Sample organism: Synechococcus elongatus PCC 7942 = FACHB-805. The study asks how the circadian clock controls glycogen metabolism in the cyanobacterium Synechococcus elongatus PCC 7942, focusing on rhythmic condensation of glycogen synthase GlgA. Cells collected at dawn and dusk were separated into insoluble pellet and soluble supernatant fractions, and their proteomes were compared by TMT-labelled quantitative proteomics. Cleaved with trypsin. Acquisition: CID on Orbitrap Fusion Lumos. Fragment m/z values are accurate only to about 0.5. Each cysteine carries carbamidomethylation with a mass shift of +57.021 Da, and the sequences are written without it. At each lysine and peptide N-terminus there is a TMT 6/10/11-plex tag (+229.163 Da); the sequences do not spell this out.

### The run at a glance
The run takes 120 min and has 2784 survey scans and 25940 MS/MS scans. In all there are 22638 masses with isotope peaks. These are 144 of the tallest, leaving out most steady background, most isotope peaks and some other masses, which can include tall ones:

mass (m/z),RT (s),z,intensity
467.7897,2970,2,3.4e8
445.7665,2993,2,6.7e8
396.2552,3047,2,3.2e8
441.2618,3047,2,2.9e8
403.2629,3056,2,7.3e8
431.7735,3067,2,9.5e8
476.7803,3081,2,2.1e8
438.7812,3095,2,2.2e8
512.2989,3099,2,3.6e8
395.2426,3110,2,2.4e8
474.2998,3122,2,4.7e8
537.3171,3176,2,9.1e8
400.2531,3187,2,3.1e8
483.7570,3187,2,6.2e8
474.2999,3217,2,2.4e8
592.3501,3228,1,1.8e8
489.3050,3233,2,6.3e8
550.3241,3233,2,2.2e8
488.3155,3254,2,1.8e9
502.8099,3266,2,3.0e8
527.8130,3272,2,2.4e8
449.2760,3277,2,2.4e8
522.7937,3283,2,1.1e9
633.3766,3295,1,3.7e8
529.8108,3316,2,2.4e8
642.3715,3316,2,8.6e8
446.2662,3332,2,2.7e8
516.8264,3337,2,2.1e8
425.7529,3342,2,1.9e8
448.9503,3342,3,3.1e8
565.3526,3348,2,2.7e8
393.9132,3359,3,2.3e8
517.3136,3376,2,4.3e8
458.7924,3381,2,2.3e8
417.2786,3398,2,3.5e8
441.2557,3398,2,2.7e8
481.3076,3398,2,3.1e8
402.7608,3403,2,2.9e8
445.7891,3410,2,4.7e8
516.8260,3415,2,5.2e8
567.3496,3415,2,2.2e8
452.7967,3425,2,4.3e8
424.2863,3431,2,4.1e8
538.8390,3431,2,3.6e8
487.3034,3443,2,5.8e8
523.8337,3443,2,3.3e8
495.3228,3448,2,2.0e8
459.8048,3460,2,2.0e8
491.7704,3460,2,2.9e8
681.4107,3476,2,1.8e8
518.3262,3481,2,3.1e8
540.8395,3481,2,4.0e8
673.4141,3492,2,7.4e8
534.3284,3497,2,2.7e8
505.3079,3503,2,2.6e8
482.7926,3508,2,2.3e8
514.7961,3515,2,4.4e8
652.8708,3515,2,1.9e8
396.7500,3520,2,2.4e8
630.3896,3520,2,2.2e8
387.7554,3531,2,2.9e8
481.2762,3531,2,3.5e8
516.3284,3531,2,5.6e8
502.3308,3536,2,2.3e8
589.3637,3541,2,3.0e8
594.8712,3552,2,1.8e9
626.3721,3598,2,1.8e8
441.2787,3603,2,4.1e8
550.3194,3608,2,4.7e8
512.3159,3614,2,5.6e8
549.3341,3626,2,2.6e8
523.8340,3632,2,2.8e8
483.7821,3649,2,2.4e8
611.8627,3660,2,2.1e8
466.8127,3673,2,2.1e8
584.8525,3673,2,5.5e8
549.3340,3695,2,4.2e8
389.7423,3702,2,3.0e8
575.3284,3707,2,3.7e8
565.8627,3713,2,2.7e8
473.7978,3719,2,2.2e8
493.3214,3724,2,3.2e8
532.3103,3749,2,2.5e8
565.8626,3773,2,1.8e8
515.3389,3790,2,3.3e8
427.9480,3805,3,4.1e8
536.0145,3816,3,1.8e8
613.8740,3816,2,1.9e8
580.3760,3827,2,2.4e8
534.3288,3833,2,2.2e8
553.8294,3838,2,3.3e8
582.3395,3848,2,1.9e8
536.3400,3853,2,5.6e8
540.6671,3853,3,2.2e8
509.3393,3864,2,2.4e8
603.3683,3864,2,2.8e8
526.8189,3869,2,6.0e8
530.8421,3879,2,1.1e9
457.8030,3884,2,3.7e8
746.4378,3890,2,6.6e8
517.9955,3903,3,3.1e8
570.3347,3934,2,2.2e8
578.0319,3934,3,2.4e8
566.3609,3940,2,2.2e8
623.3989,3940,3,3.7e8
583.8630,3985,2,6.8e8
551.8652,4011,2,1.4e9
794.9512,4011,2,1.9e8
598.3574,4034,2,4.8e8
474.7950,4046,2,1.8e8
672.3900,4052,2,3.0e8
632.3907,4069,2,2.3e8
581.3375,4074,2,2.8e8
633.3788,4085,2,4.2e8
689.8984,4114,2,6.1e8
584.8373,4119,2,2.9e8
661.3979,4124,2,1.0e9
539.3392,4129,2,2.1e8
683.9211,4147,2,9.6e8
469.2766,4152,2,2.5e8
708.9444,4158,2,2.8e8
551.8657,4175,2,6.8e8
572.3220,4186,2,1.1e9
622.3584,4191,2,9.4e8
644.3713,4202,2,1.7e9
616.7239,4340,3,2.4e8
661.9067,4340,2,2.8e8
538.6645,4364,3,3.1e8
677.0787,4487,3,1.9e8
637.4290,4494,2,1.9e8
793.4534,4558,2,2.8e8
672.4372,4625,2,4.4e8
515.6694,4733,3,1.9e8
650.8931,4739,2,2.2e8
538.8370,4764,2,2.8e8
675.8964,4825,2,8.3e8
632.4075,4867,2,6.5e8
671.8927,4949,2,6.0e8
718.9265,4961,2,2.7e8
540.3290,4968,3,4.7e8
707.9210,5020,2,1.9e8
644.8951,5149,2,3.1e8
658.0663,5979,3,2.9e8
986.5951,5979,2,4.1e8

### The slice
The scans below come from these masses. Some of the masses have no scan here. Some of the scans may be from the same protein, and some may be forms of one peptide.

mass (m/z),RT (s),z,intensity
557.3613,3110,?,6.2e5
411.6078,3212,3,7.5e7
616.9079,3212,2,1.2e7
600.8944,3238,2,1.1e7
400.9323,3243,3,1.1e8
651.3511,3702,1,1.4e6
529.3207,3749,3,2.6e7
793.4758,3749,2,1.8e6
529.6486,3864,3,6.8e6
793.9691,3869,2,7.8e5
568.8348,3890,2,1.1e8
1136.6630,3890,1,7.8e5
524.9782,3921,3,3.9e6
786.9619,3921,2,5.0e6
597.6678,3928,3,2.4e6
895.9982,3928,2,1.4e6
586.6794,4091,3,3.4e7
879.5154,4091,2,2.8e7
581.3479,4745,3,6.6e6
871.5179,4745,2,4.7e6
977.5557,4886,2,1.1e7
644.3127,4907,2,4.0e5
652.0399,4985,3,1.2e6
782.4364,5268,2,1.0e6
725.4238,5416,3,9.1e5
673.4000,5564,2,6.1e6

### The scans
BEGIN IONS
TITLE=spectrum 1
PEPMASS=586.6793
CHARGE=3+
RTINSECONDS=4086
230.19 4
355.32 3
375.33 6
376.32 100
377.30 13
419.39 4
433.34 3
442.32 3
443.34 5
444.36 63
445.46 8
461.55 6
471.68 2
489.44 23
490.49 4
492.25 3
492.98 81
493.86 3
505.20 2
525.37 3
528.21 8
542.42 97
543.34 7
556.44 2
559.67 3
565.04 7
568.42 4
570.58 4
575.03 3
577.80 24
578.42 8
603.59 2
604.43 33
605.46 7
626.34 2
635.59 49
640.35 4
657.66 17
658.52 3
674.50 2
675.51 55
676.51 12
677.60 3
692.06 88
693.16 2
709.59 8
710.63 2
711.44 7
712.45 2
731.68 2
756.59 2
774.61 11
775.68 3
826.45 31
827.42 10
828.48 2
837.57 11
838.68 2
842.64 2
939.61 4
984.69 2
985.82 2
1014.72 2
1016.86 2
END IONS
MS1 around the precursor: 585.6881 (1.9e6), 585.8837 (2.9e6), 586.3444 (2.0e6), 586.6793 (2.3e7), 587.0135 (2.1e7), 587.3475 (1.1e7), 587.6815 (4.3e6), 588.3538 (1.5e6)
Putative peptide: TIPPAQM(ox)VADLK
Confidence in the match: confident, 99%
Source protein: Bicarbonate transport ATP-binding protein CmpC (cmpC, Q55107)
Assignments:
376.32,y1
542.42,b8++
692.06,b11++
492.98,b7++
444.36,b2
675.51,y4
635.59,b10++
604.43,y3
577.80,b9++
489.44,y2
657.66,y10++ or y4-H2O
377.30,y1 iso1
676.51,y4 iso1
837.57,b6
774.61,y5
445.46,b2 iso1
709.59,b5
605.46,y3 iso1
461.55,y6++
490.49,y2 iso1
419.39,b6++
525.37,y7++
775.68,y5 iso1
756.59,y5-H2O
838.68,b6 iso1
710.63,b5 iso1
984.69,b7

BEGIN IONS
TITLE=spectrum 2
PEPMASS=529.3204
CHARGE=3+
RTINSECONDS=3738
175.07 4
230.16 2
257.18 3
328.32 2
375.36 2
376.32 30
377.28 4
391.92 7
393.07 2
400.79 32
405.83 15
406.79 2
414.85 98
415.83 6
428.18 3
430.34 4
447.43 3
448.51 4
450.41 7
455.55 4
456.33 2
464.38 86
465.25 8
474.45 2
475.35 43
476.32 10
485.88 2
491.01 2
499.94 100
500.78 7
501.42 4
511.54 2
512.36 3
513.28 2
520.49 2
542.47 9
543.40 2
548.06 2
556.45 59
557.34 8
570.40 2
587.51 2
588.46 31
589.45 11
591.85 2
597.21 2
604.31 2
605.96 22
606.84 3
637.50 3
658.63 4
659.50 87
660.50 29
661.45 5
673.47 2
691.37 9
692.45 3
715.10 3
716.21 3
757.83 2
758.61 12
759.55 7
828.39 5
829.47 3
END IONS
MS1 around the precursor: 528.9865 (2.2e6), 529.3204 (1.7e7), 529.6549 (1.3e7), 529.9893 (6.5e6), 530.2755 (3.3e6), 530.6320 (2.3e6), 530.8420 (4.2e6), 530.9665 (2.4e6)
Putative peptide: YPNSHVALVK
Confidence in the match: confident, 99%
Source protein: Bicarbonate transport ATP-binding protein CmpC (cmpC, Q55107)
Assignments:
499.94,b7++
414.85,b5++
659.50,y4
464.38,b6++
556.45,b8++
475.35,y2
588.46,y3
376.32,y1
660.50,y4 iso1
605.96,b9++
405.83,b5-H2O++
758.61,y5
589.45,y3 iso1
476.32,y2 iso1
691.37,b4
759.55,y5 iso1
828.39,b5
377.28,y1 iso1
448.51,y6++
692.45,b4 iso1
829.47,b5 iso1
570.40,y3-H2O
604.31,b3

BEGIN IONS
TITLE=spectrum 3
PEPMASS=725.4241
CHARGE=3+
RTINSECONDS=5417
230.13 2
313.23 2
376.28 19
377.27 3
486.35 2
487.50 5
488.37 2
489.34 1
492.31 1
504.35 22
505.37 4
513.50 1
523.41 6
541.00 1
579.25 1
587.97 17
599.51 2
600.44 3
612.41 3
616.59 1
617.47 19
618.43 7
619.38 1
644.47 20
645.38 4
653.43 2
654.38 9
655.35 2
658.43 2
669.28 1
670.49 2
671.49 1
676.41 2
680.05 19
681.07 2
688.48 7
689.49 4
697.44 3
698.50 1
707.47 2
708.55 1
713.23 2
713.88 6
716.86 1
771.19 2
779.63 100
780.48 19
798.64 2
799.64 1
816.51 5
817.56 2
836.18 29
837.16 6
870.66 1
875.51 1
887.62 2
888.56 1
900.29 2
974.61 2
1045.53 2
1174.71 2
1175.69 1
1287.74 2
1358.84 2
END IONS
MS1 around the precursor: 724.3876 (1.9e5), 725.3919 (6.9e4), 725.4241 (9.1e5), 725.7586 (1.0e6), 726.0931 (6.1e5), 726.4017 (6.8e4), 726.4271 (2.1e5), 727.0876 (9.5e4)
Putative peptide: YVSPAQVAEIAQALQK
Confidence in the match: confident, 99%
Source protein: N-(5'-phosphoribosyl)anthranilate isomerase (trpF, Q31R79)
Assignments:
779.63,b13++
836.18,b14++
504.35,y2
644.47,b10++
680.05,b11++
376.28,y1
617.47,y3
587.97,b9++
688.48,y4
618.43,y3 iso1
523.41,b8++
816.51,y5
505.37,y2 iso1
689.49,y4 iso1
600.44,y3-NH3
377.27,y1 iso1
887.62,y6
486.35,y2-H2O
974.61,b7
817.56,y5 iso1
1174.71,b9
900.29,b15++
599.51,y3-H2O
1287.74,b10
1175.69,b9 iso1
888.56,y6 iso1

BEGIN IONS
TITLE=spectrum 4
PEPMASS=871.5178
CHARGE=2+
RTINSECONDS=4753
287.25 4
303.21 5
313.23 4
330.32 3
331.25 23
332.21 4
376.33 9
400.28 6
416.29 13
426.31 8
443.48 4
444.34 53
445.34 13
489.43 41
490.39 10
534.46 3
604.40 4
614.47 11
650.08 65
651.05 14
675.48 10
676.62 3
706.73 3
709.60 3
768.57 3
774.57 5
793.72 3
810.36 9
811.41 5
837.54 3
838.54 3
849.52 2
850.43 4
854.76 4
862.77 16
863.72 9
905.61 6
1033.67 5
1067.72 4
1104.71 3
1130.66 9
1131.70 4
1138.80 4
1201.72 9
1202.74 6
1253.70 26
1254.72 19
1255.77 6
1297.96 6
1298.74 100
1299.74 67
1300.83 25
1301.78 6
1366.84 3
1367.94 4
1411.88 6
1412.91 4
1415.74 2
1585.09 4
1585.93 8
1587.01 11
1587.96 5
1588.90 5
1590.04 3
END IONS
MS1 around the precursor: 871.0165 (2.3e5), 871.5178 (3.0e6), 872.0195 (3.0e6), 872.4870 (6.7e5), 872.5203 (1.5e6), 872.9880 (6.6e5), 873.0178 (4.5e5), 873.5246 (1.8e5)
Compared with scan 1, the neutral mass is about 16.00 Da lighter. Shared peaks include scan 1's b2, b5, b6, y1, y2, y3, y4 and y5.
Putative peptide: TIPPAQMVADLK
Confidence in the match: confident, 99%
Source protein: Bicarbonate transport ATP-binding protein CmpC (cmpC, Q55107)
Assignments:
1298.74,y10
1299.74,y10 iso1
650.08,y10++
444.34,b2
489.43,y2
1253.70,b10
331.25,b1
1254.72,b10 iso1
862.77,p-H2O++
416.29,a2
445.34,b2 iso1
675.48,y4
490.39,y2 iso1
1201.72,y9
376.33,y1
426.31,b2-H2O
1411.88,y11
905.61,y6
1202.74,y9 iso1
774.57,y5
303.21,a1
1033.67,y7
604.40,y3
1138.80,b9
1412.91,y11 iso1
1067.72,b8
837.54,b6
676.62,y4 iso1
1104.71,y8
1366.84,b11
709.60,b5

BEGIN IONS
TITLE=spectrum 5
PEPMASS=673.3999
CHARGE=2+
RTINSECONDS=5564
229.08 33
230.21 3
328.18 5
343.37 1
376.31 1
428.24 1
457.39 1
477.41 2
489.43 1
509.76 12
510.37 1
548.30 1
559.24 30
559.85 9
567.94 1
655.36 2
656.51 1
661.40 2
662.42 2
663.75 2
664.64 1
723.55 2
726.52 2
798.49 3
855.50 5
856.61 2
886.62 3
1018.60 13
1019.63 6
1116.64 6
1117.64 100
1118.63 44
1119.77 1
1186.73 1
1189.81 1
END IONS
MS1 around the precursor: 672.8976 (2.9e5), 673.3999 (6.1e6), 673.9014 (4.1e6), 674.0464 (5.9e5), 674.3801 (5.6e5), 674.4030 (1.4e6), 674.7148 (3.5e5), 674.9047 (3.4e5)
Putative peptide: VNLEIGYVPL
Confidence in the match: confident, 99%
Source protein: Bicarbonate transport ATP-binding protein CmpC (cmpC, Q55107)
Assignments:
1117.64,b8
1118.63,b8 iso1
229.08,y2
1018.60,b7
1019.63,b7 iso1
328.18,y3
855.50,b6
798.49,b5
856.61,b6 iso1

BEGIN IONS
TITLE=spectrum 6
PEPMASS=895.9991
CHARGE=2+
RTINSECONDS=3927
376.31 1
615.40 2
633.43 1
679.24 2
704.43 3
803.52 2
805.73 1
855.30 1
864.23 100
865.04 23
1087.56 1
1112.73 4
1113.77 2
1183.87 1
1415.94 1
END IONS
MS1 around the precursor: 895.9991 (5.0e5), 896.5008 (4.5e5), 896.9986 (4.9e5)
Putative peptide: M(ox)ACAPLVVAQEK
Confidence in the match: fairly confident, 90%
Source protein: Bicarbonate transport ATP-binding protein CmpC (cmpC, Q55107)
Assignments:
1112.73,y8
704.43,y4
679.24,b4
803.52,y5
1113.77,y8 iso1
615.40,y3-H2O
376.31,y1
633.43,y3
1087.56,b8

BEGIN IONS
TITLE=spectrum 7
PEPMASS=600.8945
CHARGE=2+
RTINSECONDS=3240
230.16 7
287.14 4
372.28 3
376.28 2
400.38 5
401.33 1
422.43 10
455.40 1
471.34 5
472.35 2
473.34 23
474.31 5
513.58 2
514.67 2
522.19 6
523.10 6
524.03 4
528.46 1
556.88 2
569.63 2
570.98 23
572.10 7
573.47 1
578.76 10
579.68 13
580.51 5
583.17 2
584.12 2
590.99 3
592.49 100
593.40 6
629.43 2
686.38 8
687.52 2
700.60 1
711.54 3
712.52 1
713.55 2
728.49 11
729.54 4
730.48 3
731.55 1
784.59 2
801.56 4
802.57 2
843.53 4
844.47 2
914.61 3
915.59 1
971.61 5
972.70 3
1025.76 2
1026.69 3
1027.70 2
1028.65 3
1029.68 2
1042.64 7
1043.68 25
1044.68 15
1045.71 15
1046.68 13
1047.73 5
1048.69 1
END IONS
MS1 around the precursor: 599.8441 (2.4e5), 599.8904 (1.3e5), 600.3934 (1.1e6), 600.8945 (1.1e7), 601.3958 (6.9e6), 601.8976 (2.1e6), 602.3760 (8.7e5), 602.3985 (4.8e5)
Putative peptide: GLATRPK
Confidence in the match: confident, 99%
Source protein: Bicarbonate transport ATP-binding protein CmpC (cmpC, Q55107)
Assignments:
473.34,y2
728.49,b5
474.31,y2 iso1
400.38,b2
471.34,b3
801.56,y5
287.14,b1
729.54,b5 iso1
372.28,a2
711.54,b5-NH3
914.61,y6
376.28,y1
629.43,y3
802.57,y5 iso1
472.35,b3 iso1
915.59,y6 iso1
401.33,b2 iso1

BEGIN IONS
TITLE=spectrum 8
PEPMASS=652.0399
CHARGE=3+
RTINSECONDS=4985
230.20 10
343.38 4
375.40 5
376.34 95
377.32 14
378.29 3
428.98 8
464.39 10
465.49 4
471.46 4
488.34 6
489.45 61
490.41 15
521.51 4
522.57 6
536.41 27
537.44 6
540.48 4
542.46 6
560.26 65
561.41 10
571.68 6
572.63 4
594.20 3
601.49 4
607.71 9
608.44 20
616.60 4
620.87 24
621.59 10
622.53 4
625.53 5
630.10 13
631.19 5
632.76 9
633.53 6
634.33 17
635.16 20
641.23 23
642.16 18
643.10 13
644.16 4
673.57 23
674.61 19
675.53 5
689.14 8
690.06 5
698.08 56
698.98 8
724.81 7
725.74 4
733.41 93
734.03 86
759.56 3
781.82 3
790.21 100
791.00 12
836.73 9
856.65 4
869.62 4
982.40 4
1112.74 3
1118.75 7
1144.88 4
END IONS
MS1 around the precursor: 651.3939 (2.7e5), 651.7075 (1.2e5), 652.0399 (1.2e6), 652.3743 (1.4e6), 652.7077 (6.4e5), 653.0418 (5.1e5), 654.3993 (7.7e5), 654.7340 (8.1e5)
Putative peptide: SFPLSGGNEYLALK
Confidence in the match: confident, 99%
Source protein: Bicarbonate transport ATP-binding protein CmpC (cmpC, Q55107)
Assignments:
790.21,b13++
376.34,y1
733.41,b12++
560.26,b9++
489.45,y2
698.08,b11++
641.23,y10++ or b10++
673.57,y4
490.41,y2 iso1
377.32,y1 iso1
464.39,b2
836.73,y5
542.46,y3-H2O
471.46,y2-H2O
540.48,y7++
465.49,b2 iso1

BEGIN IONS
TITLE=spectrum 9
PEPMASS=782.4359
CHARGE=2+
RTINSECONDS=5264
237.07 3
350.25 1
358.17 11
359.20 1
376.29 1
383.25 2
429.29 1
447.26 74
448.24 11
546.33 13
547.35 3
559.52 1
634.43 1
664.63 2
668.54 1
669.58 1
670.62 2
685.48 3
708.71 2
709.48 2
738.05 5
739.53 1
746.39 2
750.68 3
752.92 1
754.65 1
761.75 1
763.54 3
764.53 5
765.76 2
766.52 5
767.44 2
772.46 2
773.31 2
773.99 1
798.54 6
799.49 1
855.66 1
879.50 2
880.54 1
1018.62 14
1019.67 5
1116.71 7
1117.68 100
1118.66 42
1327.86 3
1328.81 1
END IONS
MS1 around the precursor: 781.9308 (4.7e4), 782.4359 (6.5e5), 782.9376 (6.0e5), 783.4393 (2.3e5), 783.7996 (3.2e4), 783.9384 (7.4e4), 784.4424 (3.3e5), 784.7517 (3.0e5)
Against scan 5, the neutral mass is about 218.07 Da heavier. Shared peaks include scan 5's b5, b7 and b8. Moved by the same mass: scan 5's y2 to 447.26 (y4 here), y3 to 546.33 (y5 here).
Putative peptide: VNLEIGYVPLM(ox)A
Confidence in the match: confident, 99%
Source protein: Bicarbonate transport ATP-binding protein CmpC (cmpC, Q55107)
Assignments:
1117.68,b8
447.26,y4
1118.66,b8 iso1
1018.62,b7
546.33,y5
448.24,y4 iso1
798.54,b5
766.52,y7
1019.67,b7 iso1
547.35,y5 iso1
1327.86,b10
237.07,y2
685.48,b4
879.50,y8
767.44,y7 iso1
1328.81,b10 iso1
350.25,y3
799.49,b5 iso1
880.54,y8 iso1

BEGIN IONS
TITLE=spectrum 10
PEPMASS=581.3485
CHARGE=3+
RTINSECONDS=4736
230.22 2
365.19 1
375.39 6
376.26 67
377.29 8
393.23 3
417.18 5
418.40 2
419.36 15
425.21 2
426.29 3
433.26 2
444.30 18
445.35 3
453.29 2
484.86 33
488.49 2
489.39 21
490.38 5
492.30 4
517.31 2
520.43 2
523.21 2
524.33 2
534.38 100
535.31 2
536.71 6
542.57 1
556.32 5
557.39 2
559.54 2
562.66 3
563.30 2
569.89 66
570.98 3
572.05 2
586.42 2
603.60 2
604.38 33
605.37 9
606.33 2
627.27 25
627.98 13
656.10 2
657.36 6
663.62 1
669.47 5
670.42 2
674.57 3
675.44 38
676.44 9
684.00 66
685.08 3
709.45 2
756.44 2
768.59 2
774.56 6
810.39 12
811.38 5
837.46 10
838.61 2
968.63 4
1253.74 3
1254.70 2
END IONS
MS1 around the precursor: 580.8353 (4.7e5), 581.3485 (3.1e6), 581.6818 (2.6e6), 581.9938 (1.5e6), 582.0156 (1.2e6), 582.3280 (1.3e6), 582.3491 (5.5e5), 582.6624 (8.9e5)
Same neutral mass as scan 4, at another charge and at about the same time. Shared peaks include scan 4's b5, b6, b10, y1, y2, y3, y4 and y5.
Putative peptide: TIPPAQMVADLK
Confidence in the match: confident, 99%
Source protein: Bicarbonate transport ATP-binding protein CmpC (cmpC, Q55107)
Assignments:
534.38,b8++
376.26,y1
569.89,b9++
684.00,b11++
675.44,y4
604.38,y3
484.86,b7++
627.27,b10++
489.39,y2
444.30,b2
419.36,b6++
837.46,b6
605.37,y3 iso1
676.44,y4 iso1
377.29,y1 iso1
774.56,y5
657.36,y4-H2O
490.38,y2 iso1
968.63,b7
1253.74,b10
445.35,b2 iso1
426.29,b2-H2O
453.29,y6++
838.61,b6 iso1
756.44,y5-H2O
709.45,b5
586.42,y3-H2O
1254.70,b10 iso1

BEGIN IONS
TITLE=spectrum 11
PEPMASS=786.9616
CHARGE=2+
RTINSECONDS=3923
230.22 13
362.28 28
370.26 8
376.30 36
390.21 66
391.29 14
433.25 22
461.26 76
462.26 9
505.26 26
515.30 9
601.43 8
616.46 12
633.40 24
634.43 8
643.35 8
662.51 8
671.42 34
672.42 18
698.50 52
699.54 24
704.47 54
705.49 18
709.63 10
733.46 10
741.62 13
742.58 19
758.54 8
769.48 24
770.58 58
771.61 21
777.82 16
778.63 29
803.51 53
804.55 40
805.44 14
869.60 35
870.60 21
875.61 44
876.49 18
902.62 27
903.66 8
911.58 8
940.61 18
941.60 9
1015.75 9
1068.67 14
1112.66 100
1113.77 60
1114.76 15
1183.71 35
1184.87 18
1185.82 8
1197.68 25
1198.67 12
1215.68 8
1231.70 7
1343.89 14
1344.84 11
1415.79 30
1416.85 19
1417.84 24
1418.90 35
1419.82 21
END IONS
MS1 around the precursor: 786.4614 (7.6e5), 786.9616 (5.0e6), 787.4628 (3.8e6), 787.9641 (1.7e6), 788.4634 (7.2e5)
Against scan 6, the neutral mass is about 218.08 Da lighter. Shared peaks include that scan's y1, y3, y4, y5 and y8. Moved by the same mass: that scan's b4 to 461.26 (b2 here), b8 to 869.60 (b6 here).
Putative peptide: CAPLVVAQEK
Confidence in the match: confident, 99%
Source protein: Bicarbonate transport ATP-binding protein CmpC (cmpC, Q55107)
Assignments:
1112.66,y8
461.26,b2
390.21,b1
1113.77,y8 iso1
770.58,b5
704.47,y4
803.51,y5
376.30,y1
1183.71,y9
869.60,b6
671.42,b4
362.28,a1
902.62,y6
505.26,y2
1197.68,b9
633.40,y3
433.25,a2
870.60,b6 iso1
771.61,b5 iso1
705.49,y4 iso1
940.61,b7
672.42,b4 iso1
1184.87,y9 iso1
777.82,p-H2O++
1068.67,b8
391.29,b1 iso1
616.46,y3-NH3
1198.67,b9 iso1
1015.75,y7
941.60,b7 iso1
462.26,b2 iso1
634.43,y3 iso1
903.66,y6 iso1
643.35,a4

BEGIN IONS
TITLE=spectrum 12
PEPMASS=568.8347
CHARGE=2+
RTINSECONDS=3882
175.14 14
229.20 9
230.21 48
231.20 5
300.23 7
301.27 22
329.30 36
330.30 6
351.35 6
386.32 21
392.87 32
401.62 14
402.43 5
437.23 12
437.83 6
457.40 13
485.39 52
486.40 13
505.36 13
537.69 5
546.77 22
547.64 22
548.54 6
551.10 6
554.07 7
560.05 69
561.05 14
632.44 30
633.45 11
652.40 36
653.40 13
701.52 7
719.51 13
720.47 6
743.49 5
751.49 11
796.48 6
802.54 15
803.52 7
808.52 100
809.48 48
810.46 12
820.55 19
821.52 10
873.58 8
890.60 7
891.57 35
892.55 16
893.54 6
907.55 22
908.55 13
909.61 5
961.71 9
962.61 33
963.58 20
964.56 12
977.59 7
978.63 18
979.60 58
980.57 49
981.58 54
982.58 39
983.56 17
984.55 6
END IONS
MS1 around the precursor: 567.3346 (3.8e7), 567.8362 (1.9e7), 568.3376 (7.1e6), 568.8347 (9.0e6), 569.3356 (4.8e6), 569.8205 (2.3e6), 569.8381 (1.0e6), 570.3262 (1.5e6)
Putative peptide: VGVFSTAAR
Confidence in the match: confident, 99%
Source protein: Bicarbonate transport ATP-binding protein CmpC (cmpC, Q55107)
Assignments:
808.52,y8
560.05,p-H2O++
485.39,b3
809.48,y8 iso1
652.40,y6
329.30,b1
891.57,b7
962.61,b8
632.44,b4
301.27,a1
386.32,b2
963.58,b8 iso1
820.55,b6
892.55,b7 iso1
802.54,b6-H2O
175.14,y1
486.40,b3 iso1
457.40,a3
719.51,b5
653.40,y6 iso1
505.36,y5
751.49,y7
633.45,b4 iso1
821.52,b6 iso1
229.20,y2-NH3
873.58,b7-H2O
701.52,b5-H2O
300.23,y3-NH3
720.47,b5 iso1

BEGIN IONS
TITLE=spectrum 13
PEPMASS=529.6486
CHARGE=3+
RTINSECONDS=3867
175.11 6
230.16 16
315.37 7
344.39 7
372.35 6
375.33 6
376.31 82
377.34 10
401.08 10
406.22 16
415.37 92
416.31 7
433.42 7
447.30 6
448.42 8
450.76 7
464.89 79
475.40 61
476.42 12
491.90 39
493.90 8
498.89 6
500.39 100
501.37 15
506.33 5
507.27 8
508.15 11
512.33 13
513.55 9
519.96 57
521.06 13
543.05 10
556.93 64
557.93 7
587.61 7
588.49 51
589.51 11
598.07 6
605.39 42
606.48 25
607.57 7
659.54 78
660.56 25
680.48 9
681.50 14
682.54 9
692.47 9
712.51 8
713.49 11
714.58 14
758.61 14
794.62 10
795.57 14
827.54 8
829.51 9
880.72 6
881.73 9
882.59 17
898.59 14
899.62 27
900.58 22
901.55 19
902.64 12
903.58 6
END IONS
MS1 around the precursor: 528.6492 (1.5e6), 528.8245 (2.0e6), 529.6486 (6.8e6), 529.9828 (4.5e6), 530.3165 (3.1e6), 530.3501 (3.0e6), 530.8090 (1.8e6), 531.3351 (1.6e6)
Compared with scan 2, the neutral mass is about 0.98 Da heavier. Recurring here: scan 2's b7++, b8++, y1, y2, y3, y4, y5 and y6++.
Putative peptide: YPN(deam)SHVALVK
Confidence in the match: confident, 98%
Source protein: Bicarbonate transport ATP-binding protein CmpC (cmpC, Q55107)
Assignments:
500.39,b7++
415.37,b5++
376.31,y1
464.89,b6++
659.54,y4
556.93,b8++
475.40,y2
588.49,y3
605.39,b3
491.90,y7++
660.56,y4 iso1
406.22,b5-H2O++
758.61,y5
476.42,y2 iso1
589.51,y3 iso1
377.34,y1 iso1
829.51,b5
692.47,b4
448.42,y6++

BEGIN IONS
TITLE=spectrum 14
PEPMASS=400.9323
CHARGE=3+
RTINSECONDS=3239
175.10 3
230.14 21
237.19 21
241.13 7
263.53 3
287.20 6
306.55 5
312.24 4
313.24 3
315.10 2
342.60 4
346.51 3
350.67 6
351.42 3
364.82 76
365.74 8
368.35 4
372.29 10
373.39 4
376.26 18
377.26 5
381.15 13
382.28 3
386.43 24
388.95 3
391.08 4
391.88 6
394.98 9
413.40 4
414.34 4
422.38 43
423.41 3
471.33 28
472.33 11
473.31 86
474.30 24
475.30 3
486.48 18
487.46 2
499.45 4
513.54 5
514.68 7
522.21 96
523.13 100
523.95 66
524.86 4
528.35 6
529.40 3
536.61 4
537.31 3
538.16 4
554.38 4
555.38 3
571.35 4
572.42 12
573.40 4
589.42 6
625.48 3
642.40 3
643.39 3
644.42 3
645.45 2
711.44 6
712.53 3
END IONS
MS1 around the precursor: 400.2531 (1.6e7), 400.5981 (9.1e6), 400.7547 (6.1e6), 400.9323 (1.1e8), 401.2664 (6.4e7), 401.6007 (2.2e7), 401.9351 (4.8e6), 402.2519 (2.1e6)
Same neutral mass as scan 7, in a different charge state and at about the same time. Shared peaks include that scan's b1, b3, y1 and y2.
Putative peptide: GLATRPK
Confidence in the match: confident, 99%
Source protein: Bicarbonate transport ATP-binding protein CmpC (cmpC, Q55107)
Assignments:
473.31,y2
364.82,b5++
471.33,b3
474.30,y2 iso1
237.19,y2++
376.26,y1
572.42,b4
472.33,b3 iso1
372.29,a2
394.98,p-H2O+++
287.20,b1
377.26,y1 iso1
573.40,b4 iso1

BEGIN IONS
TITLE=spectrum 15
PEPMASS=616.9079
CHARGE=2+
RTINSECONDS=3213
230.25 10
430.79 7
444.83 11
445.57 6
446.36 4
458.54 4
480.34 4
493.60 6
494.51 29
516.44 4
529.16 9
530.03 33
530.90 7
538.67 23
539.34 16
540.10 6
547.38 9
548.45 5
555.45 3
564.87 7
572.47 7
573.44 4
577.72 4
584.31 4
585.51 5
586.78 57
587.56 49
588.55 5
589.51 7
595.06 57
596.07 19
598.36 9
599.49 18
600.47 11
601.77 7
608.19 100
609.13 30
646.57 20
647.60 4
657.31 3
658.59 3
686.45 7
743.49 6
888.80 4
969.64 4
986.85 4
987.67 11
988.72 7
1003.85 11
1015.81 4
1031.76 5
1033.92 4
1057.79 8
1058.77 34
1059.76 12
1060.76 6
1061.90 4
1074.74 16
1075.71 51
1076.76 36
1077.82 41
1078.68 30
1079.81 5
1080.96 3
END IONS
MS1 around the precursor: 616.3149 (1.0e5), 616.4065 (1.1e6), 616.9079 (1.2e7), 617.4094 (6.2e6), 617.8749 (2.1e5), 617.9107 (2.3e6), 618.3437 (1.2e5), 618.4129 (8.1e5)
Putative peptide: KVTTVAR
Confidence in the match: confident, 99%
Source protein: Bicarbonate transport ATP-binding protein CmpC (cmpC, Q55107)
Assignments:
608.19,p-H2O++
1058.77,b6
530.03,b6++
494.51,b5++
646.57,y6
1059.76,b6 iso1
444.83,b4++
987.67,b5
547.38,y5
988.72,b5 iso1
686.45,b2
647.60,y6 iso1
888.80,b4
969.64,b5-H2O
658.59,a2

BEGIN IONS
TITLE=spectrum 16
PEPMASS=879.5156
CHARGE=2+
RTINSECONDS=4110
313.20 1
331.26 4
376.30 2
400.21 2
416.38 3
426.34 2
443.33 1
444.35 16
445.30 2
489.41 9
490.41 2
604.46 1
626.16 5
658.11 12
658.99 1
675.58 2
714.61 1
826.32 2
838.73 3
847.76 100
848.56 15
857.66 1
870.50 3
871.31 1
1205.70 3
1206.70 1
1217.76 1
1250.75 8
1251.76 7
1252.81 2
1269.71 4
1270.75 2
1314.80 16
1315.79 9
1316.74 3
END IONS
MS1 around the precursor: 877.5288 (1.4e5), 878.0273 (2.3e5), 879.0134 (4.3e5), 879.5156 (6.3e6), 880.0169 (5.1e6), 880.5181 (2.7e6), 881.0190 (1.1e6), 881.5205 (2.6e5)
The same neutral mass as scan 1, in a different charge state and at about the same time. The peaks in common include scan 1's b2, y1, y2 and y3.
Putative peptide: TIPPAQM(ox)VADLK
Confidence in the match: confident, 99%
Source protein: Bicarbonate transport ATP-binding protein CmpC (cmpC, Q55107)
Assignments:
1314.80,y10
444.35,b2
658.11,y10++
1315.79,y10 iso1
489.41,y2
1269.71,b10
331.26,b1
416.38,a2
870.50,p-H2O++
445.30,b2 iso1
490.41,y2 iso1
376.30,y1
1270.75,b10 iso1
426.34,b2-H2O
604.46,y3

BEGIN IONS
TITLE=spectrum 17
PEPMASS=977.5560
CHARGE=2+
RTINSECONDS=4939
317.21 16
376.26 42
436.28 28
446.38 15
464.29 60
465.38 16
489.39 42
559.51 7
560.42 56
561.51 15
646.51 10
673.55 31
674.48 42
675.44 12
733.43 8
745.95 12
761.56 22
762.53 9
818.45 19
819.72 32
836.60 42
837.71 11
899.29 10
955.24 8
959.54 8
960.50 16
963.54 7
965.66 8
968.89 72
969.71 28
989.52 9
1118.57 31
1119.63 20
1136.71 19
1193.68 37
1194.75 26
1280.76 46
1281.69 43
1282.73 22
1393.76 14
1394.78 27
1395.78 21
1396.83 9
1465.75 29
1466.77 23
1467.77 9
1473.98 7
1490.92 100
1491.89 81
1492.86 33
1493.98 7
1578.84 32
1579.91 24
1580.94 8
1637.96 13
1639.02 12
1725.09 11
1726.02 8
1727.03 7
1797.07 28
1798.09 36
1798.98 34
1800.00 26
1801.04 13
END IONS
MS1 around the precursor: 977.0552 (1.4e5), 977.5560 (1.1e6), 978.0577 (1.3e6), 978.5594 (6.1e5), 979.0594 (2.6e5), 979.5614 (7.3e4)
Same neutral mass as scan 8, at another charge. Shared peaks include scan 8's b2, y1, y2, y4 and y5.
Putative peptide: SFPLSGGNEYLALK
Confidence in the match: confident, 99%
Source protein: Bicarbonate transport ATP-binding protein CmpC (cmpC, Q55107)
Assignments:
1490.92,y12
1491.89,y12 iso1
968.89,p-H2O++
464.29,b2
560.42,y3
1280.76,y10
836.60,y5
489.39,y2
674.48,b4
376.26,y1
1193.68,y9
819.72,y13++
1578.84,b13
673.55,y4
1118.57,b9
1465.75,b12
436.28,a2
1394.78,b11
1194.75,y9 iso1
1579.91,b13 iso1
1466.77,b12 iso1
761.56,b5
1395.78,b11 iso1
1136.71,y8
818.45,b6
317.21,b1
465.38,b2 iso1
446.38,b2-H2O
561.51,y3 iso1
1393.76,y11
1637.96,y13
745.95,y12++
1639.02,y13 iso1
675.44,b4 iso1
837.71,y5 iso1
646.51,a4
989.52,b8
762.53,b5 iso1
733.43,a5
965.66,y6
1473.98,y12-NH3

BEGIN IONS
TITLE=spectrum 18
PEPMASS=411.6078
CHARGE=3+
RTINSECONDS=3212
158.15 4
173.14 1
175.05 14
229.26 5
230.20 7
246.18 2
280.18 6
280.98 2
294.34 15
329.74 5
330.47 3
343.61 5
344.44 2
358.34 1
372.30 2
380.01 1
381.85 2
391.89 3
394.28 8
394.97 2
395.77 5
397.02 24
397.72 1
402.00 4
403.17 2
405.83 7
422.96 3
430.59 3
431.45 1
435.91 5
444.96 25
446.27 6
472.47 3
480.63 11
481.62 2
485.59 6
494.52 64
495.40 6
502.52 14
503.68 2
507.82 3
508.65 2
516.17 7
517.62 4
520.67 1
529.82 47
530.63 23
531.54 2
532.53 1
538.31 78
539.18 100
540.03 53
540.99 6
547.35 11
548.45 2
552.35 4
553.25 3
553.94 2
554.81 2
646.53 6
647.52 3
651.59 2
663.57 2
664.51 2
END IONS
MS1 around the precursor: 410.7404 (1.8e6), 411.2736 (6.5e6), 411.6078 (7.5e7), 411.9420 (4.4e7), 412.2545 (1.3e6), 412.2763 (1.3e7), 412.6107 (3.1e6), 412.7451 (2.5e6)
Same neutral mass as scan 15, in a different charge state and at about the same time. The peaks in common include that scan's b4++, b5++, b6++, y5 and y6.
Putative peptide: KVTTVAR
Confidence in the match: confident, 99%
Source protein: Bicarbonate transport ATP-binding protein CmpC (cmpC, Q55107)
Assignments:
494.52,b5++
529.82,b6++
444.96,b4++
294.34,b1++
175.05,y1
547.35,y5
394.28,b3++
446.27,y4
646.53,y6
647.52,y6 iso1
548.45,y5 iso1

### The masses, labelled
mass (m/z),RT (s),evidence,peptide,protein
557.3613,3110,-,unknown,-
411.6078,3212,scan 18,KVTTVAR,cmpC
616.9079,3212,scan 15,KVTTVAR,cmpC
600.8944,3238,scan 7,GLATRPK,cmpC
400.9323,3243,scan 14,GLATRPK,cmpC
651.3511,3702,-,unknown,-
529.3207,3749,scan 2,YPNSHVALVK,cmpC
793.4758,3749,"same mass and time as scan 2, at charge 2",YPNSHVALVK,cmpC
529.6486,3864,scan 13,YPN(deam)SHVALVK,cmpC
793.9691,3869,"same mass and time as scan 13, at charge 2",YPN(deam)SHVALVK,cmpC
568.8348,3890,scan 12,VGVFSTAAR,cmpC
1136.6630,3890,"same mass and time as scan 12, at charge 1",VGVFSTAAR,cmpC
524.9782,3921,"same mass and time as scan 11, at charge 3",CAPLVVAQEK,cmpC
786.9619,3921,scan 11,CAPLVVAQEK,cmpC
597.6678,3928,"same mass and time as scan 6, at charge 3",M(ox)ACAPLVVAQEK,cmpC
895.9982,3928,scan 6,M(ox)ACAPLVVAQEK,cmpC
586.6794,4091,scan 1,TIPPAQM(ox)VADLK,cmpC
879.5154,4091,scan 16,TIPPAQM(ox)VADLK,cmpC
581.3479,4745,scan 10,TIPPAQMVADLK,cmpC
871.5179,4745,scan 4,TIPPAQMVADLK,cmpC
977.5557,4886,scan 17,SFPLSGGNEYLALK,cmpC
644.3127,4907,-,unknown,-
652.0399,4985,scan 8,SFPLSGGNEYLALK,cmpC
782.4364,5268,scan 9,VNLEIGYVPLM(ox)A,cmpC
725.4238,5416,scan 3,YVSPAQVAEIAQALQK,trpF
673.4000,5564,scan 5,VNLEIGYVPL,cmpC

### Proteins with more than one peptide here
- Scans 1, 2, 4, 5, 6, 7, 8, 9, 10, 11, 12, 13, 14, 15, 16, 17 and 18: 10 peptides of Bicarbonate transport ATP-binding protein CmpC (cmpC, Q55107). These scans cover residues 13-26, 152-158, 267-273, 279-300, 432-443, 494-503 and 597-605 of its 663 residues.